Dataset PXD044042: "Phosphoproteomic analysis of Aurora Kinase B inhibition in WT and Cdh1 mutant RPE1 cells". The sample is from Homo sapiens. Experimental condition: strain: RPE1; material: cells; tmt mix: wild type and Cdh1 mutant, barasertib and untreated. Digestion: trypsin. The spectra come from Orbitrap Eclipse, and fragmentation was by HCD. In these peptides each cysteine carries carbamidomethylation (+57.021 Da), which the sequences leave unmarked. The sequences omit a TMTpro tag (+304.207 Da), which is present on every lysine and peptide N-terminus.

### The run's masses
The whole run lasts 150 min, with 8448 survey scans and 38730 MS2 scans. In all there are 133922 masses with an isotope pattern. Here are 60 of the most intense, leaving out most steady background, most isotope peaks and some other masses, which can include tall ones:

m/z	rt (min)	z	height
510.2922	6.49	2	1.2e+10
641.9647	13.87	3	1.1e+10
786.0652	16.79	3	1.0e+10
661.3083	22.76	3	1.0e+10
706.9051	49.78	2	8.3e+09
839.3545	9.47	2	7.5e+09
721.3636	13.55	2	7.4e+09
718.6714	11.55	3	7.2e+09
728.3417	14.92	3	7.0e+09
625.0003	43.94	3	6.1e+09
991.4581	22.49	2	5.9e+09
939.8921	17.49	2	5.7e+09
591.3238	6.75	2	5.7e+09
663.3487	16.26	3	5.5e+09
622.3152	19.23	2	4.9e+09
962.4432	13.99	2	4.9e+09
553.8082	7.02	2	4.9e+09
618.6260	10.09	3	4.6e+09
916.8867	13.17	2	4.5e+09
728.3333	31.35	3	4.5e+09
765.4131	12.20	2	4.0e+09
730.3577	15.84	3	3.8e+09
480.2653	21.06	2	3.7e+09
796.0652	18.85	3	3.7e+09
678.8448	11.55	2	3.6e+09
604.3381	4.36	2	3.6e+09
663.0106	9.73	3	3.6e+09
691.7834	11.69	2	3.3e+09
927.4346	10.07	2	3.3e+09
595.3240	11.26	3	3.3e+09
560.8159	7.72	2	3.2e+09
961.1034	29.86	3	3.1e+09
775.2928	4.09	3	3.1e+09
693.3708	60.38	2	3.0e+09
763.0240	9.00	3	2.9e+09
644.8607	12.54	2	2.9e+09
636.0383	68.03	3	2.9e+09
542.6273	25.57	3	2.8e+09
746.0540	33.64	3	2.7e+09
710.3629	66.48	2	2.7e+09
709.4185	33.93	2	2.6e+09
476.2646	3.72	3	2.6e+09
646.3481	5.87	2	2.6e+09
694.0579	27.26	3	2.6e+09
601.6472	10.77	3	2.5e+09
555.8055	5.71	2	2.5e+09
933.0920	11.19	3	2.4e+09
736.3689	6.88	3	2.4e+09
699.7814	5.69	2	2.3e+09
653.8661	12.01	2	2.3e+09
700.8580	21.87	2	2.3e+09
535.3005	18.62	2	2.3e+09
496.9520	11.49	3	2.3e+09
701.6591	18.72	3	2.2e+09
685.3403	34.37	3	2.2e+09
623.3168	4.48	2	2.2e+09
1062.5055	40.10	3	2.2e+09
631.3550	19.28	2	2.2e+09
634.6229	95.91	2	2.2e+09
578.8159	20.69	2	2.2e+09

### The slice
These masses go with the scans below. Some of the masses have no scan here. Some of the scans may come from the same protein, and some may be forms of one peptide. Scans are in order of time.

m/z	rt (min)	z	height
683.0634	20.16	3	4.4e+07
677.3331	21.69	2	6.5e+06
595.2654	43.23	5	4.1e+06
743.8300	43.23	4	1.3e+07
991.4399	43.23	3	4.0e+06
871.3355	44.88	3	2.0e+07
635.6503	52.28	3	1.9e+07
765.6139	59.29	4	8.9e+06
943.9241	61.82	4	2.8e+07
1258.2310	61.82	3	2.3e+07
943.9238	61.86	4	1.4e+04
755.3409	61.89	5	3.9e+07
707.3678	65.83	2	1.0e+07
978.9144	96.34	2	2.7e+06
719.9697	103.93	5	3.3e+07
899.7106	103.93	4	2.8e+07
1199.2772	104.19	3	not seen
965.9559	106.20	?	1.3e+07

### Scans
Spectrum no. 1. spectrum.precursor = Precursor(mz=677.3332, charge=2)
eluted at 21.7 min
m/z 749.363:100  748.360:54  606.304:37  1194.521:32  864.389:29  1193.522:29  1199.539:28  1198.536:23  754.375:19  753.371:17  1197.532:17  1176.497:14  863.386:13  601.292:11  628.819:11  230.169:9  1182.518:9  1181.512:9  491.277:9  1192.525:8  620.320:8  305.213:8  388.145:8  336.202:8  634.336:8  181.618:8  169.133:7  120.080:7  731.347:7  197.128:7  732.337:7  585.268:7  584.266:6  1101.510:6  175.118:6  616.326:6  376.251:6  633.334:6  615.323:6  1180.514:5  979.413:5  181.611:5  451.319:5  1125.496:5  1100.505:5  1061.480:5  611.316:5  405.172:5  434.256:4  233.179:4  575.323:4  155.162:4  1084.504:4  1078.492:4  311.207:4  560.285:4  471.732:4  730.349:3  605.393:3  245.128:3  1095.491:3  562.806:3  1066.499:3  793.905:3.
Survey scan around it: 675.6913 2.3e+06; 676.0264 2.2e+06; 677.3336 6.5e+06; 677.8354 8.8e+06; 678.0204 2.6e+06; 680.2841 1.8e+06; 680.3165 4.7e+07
Assignment: ADDFPVRDD
Confidence: near certain
Alternatives: none
Protein: Rab-like protein 6 (RABL6, Q3YEC7)
Marked peaks: [(120.080, "immonium F"), (305.213, "cleaved tag"), (376.251, "b1"), (388.145, "y3-NH3"), (405.172, "y3"), (491.277, "b2"), (584.266, "y5-NH3"), (601.292, "y5"), (606.304, "b3"), (730.349, "y6-H2O"), (748.360, "y6"), (753.371, "b4"), (863.386, "y7")]

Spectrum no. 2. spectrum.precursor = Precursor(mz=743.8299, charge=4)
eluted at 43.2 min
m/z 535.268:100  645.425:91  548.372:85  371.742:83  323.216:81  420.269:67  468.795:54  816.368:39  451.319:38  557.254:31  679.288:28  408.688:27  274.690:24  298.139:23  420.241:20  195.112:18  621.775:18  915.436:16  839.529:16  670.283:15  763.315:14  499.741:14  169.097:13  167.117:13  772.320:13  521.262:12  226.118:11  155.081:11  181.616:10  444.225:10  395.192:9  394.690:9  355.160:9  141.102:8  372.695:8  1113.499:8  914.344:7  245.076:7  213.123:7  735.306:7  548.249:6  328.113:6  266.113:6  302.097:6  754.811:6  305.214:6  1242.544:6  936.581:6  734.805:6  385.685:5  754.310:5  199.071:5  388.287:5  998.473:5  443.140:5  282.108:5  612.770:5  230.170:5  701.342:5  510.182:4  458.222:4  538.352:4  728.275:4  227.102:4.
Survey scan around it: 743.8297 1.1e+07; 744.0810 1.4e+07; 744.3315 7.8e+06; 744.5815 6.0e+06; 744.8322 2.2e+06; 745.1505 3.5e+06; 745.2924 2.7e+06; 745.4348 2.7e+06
Assignment: DDPS[Phospho]DVT[Phospho]DEDEGPAEPPPPPK
Confidence: near certain
Alternatives: none
Protein: Rab-like protein 6 (RABL6, Q3YEC7)
Marked peaks: [(141.102, "int PA-CO"), (155.081, "int GP"), (167.117, "int PP-CO"), (169.097, "int PA"), (195.112, "int PP"), (226.118, "int GPA"), (227.102, "int EP"), (245.076, "int DE"), (274.690, "y2++"), (298.139, "int PAE"), (302.097, "int DEG"), (305.214, "cleaved tag"), (323.216, "y3++"), (355.160, "int EGPA"), (371.742, "y4++"), (395.192, "int PAEP"), (420.241, "b1"), (420.269, "y5++"), (451.319, "y1"), (468.795, "y6++"), (535.268, "b2"), (548.372, "y2"), (645.425, "y3"), (701.342, "b4-H3PO4"), (816.368, "b5-H3PO4"), (839.529, "y5"), (914.344, "b5"), (915.436, "b6-H3PO4"), (936.581, "y6")]

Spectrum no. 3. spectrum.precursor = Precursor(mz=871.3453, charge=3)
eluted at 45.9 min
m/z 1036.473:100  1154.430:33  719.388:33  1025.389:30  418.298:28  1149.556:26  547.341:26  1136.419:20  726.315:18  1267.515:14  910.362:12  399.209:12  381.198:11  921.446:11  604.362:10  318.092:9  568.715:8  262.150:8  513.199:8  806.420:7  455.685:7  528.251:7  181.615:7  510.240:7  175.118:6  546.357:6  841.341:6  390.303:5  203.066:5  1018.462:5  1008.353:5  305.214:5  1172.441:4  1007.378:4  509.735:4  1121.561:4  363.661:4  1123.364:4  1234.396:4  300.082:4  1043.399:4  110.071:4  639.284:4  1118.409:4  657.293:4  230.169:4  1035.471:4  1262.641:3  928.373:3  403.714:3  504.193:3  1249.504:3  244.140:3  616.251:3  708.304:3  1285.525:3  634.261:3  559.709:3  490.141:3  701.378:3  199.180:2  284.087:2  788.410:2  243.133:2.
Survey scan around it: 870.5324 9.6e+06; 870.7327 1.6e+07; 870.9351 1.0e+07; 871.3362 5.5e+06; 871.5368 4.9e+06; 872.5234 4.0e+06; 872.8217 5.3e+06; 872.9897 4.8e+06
Assignment: LEGDSDDLLEDS[Phospho]DS[Phospho]EEHSR
Confidence: near certain
Alternatives: none
Protein: Dual E2 ubiquitin-conjugating enzyme/E3 ubiquitin-protein ligase BIRC6 (BIRC6, Q9NR09)
Marked peaks: [(110.071, "immonium H"), (175.118, "y1"), (203.066, "int DS"), (243.133, "int LE"), (244.140, "y2-H2O"), (262.150, "y2"), (300.082, "int DSD-H2O"), (305.214, "cleaved tag"), (318.092, "int DSD"), (363.661, "y6-H3PO4++"), (381.198, "y3-H2O"), (390.303, "a1"), (399.209, "y3"), (418.298, "b1"), (510.240, "y4-H2O"), (528.251, "y4"), (547.341, "b2"), (604.362, "b3"), (639.284, "y5-H2O"), (657.293, "y5"), (701.378, "b4-H2O"), (719.388, "b4"), (726.315, "y6-H3PO4"), (788.410, "b5-H2O"), (806.420, "b5"), (841.341, "y7-H3PO4"), (921.446, "b6"), (1018.462, "b7-H2O"), (1036.473, "b7"), (1121.561, "a8"), (1123.364, "y9-H3PO4"), (1149.556, "b8"), (1262.641, "b9")]

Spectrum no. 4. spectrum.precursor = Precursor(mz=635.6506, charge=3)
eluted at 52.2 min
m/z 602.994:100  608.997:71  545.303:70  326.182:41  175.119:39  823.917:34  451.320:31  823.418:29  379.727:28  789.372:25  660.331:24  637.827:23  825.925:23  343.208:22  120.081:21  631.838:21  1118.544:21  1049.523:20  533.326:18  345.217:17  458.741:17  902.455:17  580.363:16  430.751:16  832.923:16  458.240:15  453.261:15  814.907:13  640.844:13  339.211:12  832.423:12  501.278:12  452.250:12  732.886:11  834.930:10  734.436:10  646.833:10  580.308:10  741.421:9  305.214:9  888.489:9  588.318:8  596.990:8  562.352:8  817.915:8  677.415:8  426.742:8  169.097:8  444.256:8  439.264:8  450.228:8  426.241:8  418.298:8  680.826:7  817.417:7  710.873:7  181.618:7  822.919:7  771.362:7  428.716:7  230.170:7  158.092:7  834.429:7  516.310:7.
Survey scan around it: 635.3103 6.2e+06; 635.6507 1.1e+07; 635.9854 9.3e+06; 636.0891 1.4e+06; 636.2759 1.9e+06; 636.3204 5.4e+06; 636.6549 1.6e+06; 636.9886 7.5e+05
Assignment: LDRS[Phospho]FLEDTTPAR
Confidence: near certain
Alternatives: none
Protein: Rab-like protein 6 (RABL6, Q3YEC7)
Marked peaks: [(120.081, "immonium F"), (158.092, "y1-NH3"), (169.097, "int PA"), (175.119, "y1"), (305.214, "cleaved tag"), (326.182, "y3-NH3"), (343.208, "y3"), (345.217, "b3++"), (379.727, "b4-H3PO4++"), (418.298, "b1"), (426.241, "y4-H2O"), (428.716, "b4++"), (444.256, "y4"), (453.261, "b5-H3PO4++"), (533.326, "b2"), (545.303, "y5"), (602.994, "parent-H3PO4+++"), (631.838, "b8-H3PO4++"), (637.827, "y11-H3PO4++"), (660.331, "y6"), (680.826, "b8++"), (732.886, "b10-H3PO4++"), (771.362, "y7-H2O"), (789.372, "y7"), (902.455, "y8"), (1049.523, "y9"), (1118.544, "y10-H3PO4")]

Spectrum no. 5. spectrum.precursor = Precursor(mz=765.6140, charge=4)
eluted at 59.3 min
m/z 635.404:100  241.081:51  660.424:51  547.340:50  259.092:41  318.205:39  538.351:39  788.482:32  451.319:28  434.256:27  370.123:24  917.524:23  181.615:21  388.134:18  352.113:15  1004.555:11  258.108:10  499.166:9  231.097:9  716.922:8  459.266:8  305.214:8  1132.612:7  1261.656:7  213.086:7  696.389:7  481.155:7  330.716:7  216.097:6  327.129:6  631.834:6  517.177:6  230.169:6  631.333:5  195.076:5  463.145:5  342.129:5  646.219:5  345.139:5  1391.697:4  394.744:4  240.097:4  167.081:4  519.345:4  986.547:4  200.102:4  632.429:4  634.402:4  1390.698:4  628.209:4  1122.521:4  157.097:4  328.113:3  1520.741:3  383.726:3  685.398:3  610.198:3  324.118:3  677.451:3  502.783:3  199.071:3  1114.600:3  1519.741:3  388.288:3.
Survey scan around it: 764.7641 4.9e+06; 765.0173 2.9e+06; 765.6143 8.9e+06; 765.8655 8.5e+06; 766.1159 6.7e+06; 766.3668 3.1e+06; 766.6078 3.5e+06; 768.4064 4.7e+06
Assignment: ELLQESQEEEEEEEEEMPSK
Confidence: near certain
Alternatives: none
Protein: Prolyl 3-hydroxylase 3 (P3H3, Q8IVL6)
Marked peaks: [(216.097, "int SQ"), (231.097, "int EE-CO"), (240.097, "int QE-H2O"), (241.081, "int EE-H2O"), (258.108, "int QE"), (259.092, "int EE"), (305.214, "cleaved tag"), (318.205, "y3++"), (327.129, "int QES-H2O"), (345.139, "int QES"), (370.123, "int EEE-H2O"), (383.726, "y4++"), (388.134, "int EEE"), (434.256, "b1"), (451.319, "y1"), (517.177, "int EEEE"), (519.345, "a2"), (538.351, "y2"), (547.340, "b2"), (632.429, "a3"), (635.404, "y3"), (660.424, "b3"), (788.482, "b4"), (917.524, "b5"), (986.547, "b6-H2O"), (1004.555, "b6"), (1114.600, "b7-H2O"), (1132.612, "b7"), (1261.656, "b8"), (1390.698, "b9"), (1391.697, "b9 iso1"), (1519.741, "b10"), (1520.741, "b10 iso1")]

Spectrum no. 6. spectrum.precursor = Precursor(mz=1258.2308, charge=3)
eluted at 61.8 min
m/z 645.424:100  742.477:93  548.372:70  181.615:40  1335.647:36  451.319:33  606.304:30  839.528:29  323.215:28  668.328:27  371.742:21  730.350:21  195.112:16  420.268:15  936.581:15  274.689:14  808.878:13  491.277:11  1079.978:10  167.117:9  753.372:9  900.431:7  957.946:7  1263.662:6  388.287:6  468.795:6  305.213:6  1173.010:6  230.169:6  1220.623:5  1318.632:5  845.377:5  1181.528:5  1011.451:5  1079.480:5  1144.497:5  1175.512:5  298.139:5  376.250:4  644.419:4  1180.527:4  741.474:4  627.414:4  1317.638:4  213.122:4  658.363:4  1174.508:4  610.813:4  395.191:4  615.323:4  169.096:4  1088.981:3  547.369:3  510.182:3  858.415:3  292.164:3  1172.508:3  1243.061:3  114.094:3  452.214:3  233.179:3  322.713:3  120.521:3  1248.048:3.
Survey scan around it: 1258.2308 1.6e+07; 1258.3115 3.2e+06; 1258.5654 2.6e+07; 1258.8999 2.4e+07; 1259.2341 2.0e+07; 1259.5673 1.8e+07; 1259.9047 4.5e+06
Compared with scan 2, this peptide measures about 800.38 Da heavier. Recurring here: scan 2's y2++, y3, y3++, y4++, y5, y5++, y6 and y6++. Moved by the same mass: that scan's b1 to 1220.623 (b8 here), b2 to 1335.647 (b9 here).
Assignment: ADDFPVRDDPS[Phospho]DVT[Phospho]DEDEGPAEPPPPPK
Confidence: near certain
Alternatives: none
Protein: Rab-like protein 6 (RABL6, Q3YEC7)
Marked peaks: [(167.117, "int PP-CO"), (169.096, "int PA"), (195.112, "int PP"), (274.689, "y2++"), (292.164, "int PPP"), (298.139, "int PAE"), (305.213, "cleaved tag"), (323.215, "y3++"), (371.742, "y4++"), (376.250, "b1"), (395.191, "int PAEP"), (420.268, "y5++"), (451.319, "y1"), (468.795, "y6++"), (491.277, "b2"), (548.372, "y2"), (606.304, "b3"), (610.813, "b8++"), (627.414, "y3-H2O"), (645.424, "y3"), (668.328, "b9++"), (742.477, "y4"), (753.372, "b4"), (808.878, "b12-H3PO4++"), (839.528, "y5"), (858.415, "b13-H3PO4++"), (936.581, "y6"), (1220.623, "b8"), (1317.638, "b9-H2O"), (1318.632, "b9-NH3"), (1335.647, "b9")]

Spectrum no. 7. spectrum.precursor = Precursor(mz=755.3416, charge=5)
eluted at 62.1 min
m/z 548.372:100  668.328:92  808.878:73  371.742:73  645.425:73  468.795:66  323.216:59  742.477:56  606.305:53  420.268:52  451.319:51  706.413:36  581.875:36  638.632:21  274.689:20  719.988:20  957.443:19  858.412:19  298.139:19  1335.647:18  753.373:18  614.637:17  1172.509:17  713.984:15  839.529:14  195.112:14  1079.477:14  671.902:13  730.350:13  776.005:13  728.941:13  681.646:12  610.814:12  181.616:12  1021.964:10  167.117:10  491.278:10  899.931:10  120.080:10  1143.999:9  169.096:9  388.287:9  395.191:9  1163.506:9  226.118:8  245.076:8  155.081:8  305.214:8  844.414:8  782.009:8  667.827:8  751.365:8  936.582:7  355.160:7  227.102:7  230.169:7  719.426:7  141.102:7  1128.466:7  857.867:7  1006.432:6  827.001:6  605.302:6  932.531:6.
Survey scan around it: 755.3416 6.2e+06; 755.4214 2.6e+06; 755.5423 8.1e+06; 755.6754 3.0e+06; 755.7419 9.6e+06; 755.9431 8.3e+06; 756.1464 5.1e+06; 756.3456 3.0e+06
The same neutral mass as scan 6, at another charge and at about the same time. Shared peaks include that scan's y3, y3++, y4, y4++, y5, y5++, y6 and y6++.
Assignment: ADDFPVRDDPS[Phospho]DVT[Phospho]DEDEGPAEPPPPPK
Confidence: near certain
Alternatives: none
Protein: Rab-like protein 6 (RABL6, Q3YEC7)
Marked peaks: [(120.080, "immonium F"), (141.102, "int PA-CO"), (155.081, "int GP"), (167.117, "int PP-CO"), (169.096, "int PA"), (195.112, "int PP"), (226.118, "int GPA"), (227.102, "int EP"), (245.076, "int DE"), (274.689, "y2++"), (298.139, "int PAE"), (305.214, "cleaved tag"), (323.216, "y3++"), (355.160, "int EGPA"), (371.742, "y4++"), (395.191, "int PAEP"), (420.268, "y5++"), (451.319, "y1"), (468.795, "y6++"), (491.278, "b2"), (548.372, "y2"), (606.305, "b3"), (610.814, "b8++"), (645.425, "y3"), (668.328, "b9++"), (742.477, "y4"), (751.365, "b11-H3PO4++"), (753.373, "b4"), (808.878, "b12-H3PO4++"), (839.529, "y5"), (857.867, "b12++"), (858.412, "b13-H3PO4++"), (936.582, "y6"), (1006.432, "b15-H3PO4++"), (1128.466, "b17-H3PO4++"), (1335.647, "b9")]

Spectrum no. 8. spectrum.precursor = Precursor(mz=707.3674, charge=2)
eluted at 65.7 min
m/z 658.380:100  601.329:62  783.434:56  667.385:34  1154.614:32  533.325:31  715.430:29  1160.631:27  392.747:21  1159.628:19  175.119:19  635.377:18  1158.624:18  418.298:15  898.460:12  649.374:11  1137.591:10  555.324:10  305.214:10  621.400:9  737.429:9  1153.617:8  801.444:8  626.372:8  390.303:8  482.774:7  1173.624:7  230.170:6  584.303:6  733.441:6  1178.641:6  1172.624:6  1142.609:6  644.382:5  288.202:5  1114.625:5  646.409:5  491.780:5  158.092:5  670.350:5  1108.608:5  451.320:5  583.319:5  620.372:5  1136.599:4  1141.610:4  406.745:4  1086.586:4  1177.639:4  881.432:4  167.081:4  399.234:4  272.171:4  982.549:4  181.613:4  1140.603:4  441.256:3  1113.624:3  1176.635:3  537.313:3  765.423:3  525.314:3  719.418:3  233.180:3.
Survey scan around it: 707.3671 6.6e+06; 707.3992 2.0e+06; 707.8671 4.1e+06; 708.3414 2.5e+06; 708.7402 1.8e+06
Assignment: VES[Phospho]LSPELR
Confidence: long shot
Alternatives: VESLS[Phospho]PELR [long shot]
The fragments leave the site open.
Protein: Anion exchange protein 4 (SLC4A9, Q96Q91), if the peptide is right
Marked peaks for the first candidate: [(158.092, "y1-NH3"), (175.119, "y1"), (288.202, "y2"), (305.214, "cleaved tag"), (399.234, "y3-H2O"), (533.325, "b2"), (583.319, "y5-H2O"), (584.303, "y5-NH3"), (601.329, "y5"), (658.380, "parent-H3PO4++"), (715.430, "b4-H3PO4"), (783.434, "y7-H3PO4")]

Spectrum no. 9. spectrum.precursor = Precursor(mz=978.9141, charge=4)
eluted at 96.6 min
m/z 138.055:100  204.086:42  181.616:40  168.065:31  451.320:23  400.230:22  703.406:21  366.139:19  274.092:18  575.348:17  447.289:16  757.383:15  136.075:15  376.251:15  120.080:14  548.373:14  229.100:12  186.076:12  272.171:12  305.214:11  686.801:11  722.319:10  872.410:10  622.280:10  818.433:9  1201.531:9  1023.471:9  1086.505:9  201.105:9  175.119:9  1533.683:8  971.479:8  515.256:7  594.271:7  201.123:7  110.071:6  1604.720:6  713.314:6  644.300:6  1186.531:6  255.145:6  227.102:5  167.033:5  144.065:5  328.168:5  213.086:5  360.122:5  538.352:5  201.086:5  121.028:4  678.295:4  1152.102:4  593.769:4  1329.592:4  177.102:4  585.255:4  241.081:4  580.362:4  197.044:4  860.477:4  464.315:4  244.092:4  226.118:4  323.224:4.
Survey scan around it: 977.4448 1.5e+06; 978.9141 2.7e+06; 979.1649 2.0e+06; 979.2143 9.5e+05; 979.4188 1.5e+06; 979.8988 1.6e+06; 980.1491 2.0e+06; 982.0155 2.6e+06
Assignment: AAQQDS[Phospho]DS[Phospho]DGEALGGNPMVAGFQDDVDLEDQPR as its M+1 isotope
Confidence: near certain
Alternatives: none
Protein: Rab-like protein 6 (RABL6, Q3YEC7)
Marked peaks: [(120.080, "immonium F"), (175.119, "y1"), (255.145, "y2-NH3"), (272.171, "y2"), (305.214, "cleaved tag"), (328.168, "int PMV"), (376.251, "b1"), (400.230, "y3"), (447.289, "b2"), (515.256, "y4"), (575.348, "b3"), (644.300, "y5"), (703.406, "b4"), (757.383, "y6"), (818.433, "b5"), (872.410, "y7"), (971.479, "y8"), (1023.471, "y18++"), (1086.505, "y9"), (1201.531, "y10"), (1329.592, "y11"), (1533.683, "y13"), (1604.720, "y14")]

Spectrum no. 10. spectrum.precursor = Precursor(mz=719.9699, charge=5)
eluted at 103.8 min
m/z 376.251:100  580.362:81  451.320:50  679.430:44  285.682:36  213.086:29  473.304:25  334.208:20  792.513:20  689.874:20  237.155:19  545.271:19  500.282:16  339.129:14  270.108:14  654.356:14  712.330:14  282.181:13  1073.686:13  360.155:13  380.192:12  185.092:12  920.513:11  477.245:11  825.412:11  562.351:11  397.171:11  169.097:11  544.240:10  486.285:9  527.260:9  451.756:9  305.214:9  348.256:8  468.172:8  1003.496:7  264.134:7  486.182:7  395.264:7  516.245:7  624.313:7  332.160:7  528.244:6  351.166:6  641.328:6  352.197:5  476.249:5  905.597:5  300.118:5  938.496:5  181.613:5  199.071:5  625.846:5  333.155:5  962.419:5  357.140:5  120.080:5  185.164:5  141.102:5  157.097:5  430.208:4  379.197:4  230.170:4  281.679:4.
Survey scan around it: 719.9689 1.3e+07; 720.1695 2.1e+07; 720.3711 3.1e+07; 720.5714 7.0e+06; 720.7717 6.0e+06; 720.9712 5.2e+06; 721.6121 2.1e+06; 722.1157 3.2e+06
Assignment: APPPPSS[Phospho]PPPGGAPDGSEPSPDFPALLVEK
Confidence: likely
Alternatives: APPPPS[Phospho]SPPPGGAPDGSEPSPDFPALLVEK [long shot]; APPPPSSPPPGGAPDGSEPS[Phospho]PDFPALLVEK [long shot]
The fragments leave the site open.
Protein: Phosphatidylinositol 3-kinase regulatory subunit beta (PIK3R2, O00459)
Marked peaks for the first candidate: [(120.080, "immonium F"), (141.102, "int AP-CO"), (157.097, "int PS-CO"), (169.097, "int AP"), (185.092, "int PS"), (213.086, "int PD"), (270.108, "int PDG"), (281.679, "y2-H2O++"), (282.181, "int PAL"), (300.118, "int SPD"), (305.214, "cleaved tag"), (348.256, "a1"), (357.140, "int PDGS"), (360.155, "int PDF"), (376.251, "b1"), (379.197, "int PPPS"), (380.192, "int PPGGA"), (395.264, "int PALL"), (397.171, "int PSPD"), (451.320, "y1"), (473.304, "b2"), (476.249, "int PPPPS"), (477.245, "int PPPGGA"), (486.182, "int PDGSE"), (528.244, "int PDFPA"), (544.240, "int PSPDF"), (562.351, "y2-H2O"), (580.362, "y2"), (641.328, "int PDFPAL"), (679.430, "y3"), (792.513, "y4"), (905.597, "y5"), (920.513, "b7-H3PO4"), (1073.686, "y7")]

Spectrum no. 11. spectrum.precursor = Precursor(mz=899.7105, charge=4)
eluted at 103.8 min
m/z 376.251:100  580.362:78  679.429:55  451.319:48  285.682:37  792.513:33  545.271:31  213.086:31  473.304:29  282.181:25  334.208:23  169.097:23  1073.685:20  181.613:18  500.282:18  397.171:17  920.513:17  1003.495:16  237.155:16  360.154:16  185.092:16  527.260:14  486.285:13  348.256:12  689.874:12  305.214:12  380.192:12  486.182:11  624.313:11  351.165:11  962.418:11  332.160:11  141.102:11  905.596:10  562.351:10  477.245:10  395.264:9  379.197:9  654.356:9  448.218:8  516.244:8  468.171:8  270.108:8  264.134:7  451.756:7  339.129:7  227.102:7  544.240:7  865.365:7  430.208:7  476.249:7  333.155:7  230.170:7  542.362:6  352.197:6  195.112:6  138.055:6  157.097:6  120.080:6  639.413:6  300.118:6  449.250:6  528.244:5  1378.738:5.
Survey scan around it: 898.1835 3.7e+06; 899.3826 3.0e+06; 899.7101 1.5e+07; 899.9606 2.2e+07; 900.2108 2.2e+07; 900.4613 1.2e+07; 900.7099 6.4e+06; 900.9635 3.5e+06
Assignment: APPPPSS[Phospho]PPPGGAPDGSEPSPDFPALLVEK
Confidence: toss-up
Alternatives: APPPPS[Phospho]SPPPGGAPDGSEPSPDFPALLVEK [long shot]
The fragments leave the site open.
Protein: Phosphatidylinositol 3-kinase regulatory subunit beta (PIK3R2, O00459)
Marked peaks for the first candidate: [(120.080, "immonium F"), (141.102, "int AP-CO"), (157.097, "int PS-CO"), (169.097, "int AP"), (185.092, "int PS"), (195.112, "int PP"), (213.086, "int PD"), (227.102, "int EP"), (270.108, "int PDG"), (282.181, "int PAL"), (300.118, "int SPD"), (305.214, "cleaved tag"), (348.256, "a1"), (360.154, "int PDF"), (376.251, "b1"), (379.197, "int PPPS"), (380.192, "int PPGGA"), (395.264, "int PALL"), (397.171, "int PSPD"), (451.319, "y1"), (473.304, "b2"), (476.249, "int PPPPS"), (477.245, "int PPPGGA"), (486.182, "int PDGSE"), (528.244, "int PDFPA"), (542.362, "a3"), (544.240, "int PSPDF"), (562.351, "y2-H2O"), (580.362, "y2"), (679.429, "y3"), (792.513, "y4"), (905.596, "y5"), (920.513, "b7-H3PO4"), (1073.685, "y7")]

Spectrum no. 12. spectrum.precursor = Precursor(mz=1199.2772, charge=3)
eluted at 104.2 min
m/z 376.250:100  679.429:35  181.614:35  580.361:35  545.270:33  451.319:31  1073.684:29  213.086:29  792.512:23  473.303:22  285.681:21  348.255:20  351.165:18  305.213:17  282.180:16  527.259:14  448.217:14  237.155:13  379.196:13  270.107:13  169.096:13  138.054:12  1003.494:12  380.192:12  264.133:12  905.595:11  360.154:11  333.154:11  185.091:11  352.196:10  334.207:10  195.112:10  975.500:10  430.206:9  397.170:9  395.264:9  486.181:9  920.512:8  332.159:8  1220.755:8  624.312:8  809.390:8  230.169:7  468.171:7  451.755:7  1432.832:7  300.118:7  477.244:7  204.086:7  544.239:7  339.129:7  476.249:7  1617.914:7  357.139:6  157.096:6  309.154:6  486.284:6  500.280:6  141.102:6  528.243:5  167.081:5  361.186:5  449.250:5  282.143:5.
Assignment: APPPPSS[Phospho]PPPGGAPDGSEPSPDFPALLVEK
Confidence: likely
Alternatives: APPPPS[Phospho]SPPPGGAPDGSEPSPDFPALLVEK [long shot]; APPPPSSPPPGGAPDGSEPS[Phospho]PDFPALLVEK [long shot]
The fragments leave the site open.
Protein: Phosphatidylinositol 3-kinase regulatory subunit beta (PIK3R2, O00459)
Marked peaks for the first candidate: [(264.133, "int PPS-H2O"), (270.107, "int PDG"), (282.143, "int PPS"), (282.180, "int PAL"), (300.118, "int SPD"), (305.213, "cleaved tag"), (309.154, "int PPGG"), (348.255, "a1"), (357.139, "int PDGS"), (360.154, "int PDF"), (376.250, "b1"), (379.196, "int PPPS"), (380.192, "int PPGGA"), (395.264, "int PALL"), (397.170, "int PSPD"), (451.319, "y1"), (473.303, "b2"), (476.249, "int PPPPS"), (477.244, "int PPPGGA"), (486.181, "int PDGSE"), (528.243, "int PDFPA"), (544.239, "int PSPDF"), (580.361, "y2"), (679.429, "y3"), (792.512, "y4"), (905.595, "y5"), (920.512, "b7-H3PO4"), (1073.684, "y7"), (1220.755, "y8"), (1432.832, "y10")]

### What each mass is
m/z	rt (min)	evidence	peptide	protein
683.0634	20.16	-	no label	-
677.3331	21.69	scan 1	ADDFPVRDD	RABL6
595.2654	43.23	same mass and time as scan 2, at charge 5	DDPS[Phospho]DVT[Phospho]DEDEGPAEPPPPPK	RABL6
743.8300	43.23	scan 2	DDPS[Phospho]DVT[Phospho]DEDEGPAEPPPPPK	RABL6
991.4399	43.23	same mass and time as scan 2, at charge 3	DDPS[Phospho]DVT[Phospho]DEDEGPAEPPPPPK	RABL6
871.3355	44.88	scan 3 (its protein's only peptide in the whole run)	LEGDSDDLLEDS[Phospho]DS[Phospho]EEHSR	BIRC6 (rests on one peptide)
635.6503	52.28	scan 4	LDRS[Phospho]FLEDTTPAR	RABL6
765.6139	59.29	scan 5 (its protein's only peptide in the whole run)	ELLQESQEEEEEEEEEMPSK	P3H3 (rests on one peptide)
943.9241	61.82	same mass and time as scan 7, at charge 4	ADDFPVRDDPS[Phospho]DVT[Phospho]DEDEGPAEPPPPPK	RABL6
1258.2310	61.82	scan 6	ADDFPVRDDPS[Phospho]DVT[Phospho]DEDEGPAEPPPPPK	RABL6
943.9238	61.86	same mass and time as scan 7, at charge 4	ADDFPVRDDPS[Phospho]DVT[Phospho]DEDEGPAEPPPPPK	RABL6
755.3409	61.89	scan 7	ADDFPVRDDPS[Phospho]DVT[Phospho]DEDEGPAEPPPPPK	RABL6
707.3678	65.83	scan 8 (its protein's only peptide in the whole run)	VES[Phospho]LSPELR (only a guess)	SLC4A9, if the peptide is right (rests on one peptide)
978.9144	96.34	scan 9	AAQQDS[Phospho]DS[Phospho]DGEALGGNPMVAGFQDDVDLEDQPR as its M+1 isotope	RABL6
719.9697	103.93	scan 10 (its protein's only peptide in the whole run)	APPPPSS[Phospho]PPPGGAPDGSEPSPDFPALLVEK (site uncertain)	PIK3R2 (rests on one peptide)
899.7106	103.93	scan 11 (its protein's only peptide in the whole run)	APPPPSS[Phospho]PPPGGAPDGSEPSPDFPALLVEK (site uncertain)	PIK3R2 (rests on one peptide)
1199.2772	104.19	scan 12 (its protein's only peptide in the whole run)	APPPPSS[Phospho]PPPGGAPDGSEPSPDFPALLVEK (site uncertain)	PIK3R2 (rests on one peptide)
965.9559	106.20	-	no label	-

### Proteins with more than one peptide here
- Scans 1, 2, 4, 6, 7 and 9: 5 peptides of Rab-like protein 6 (RABL6, Q3YEC7). These scans cover residues 399-411, 420-452 and 586-613 of its 729 residues.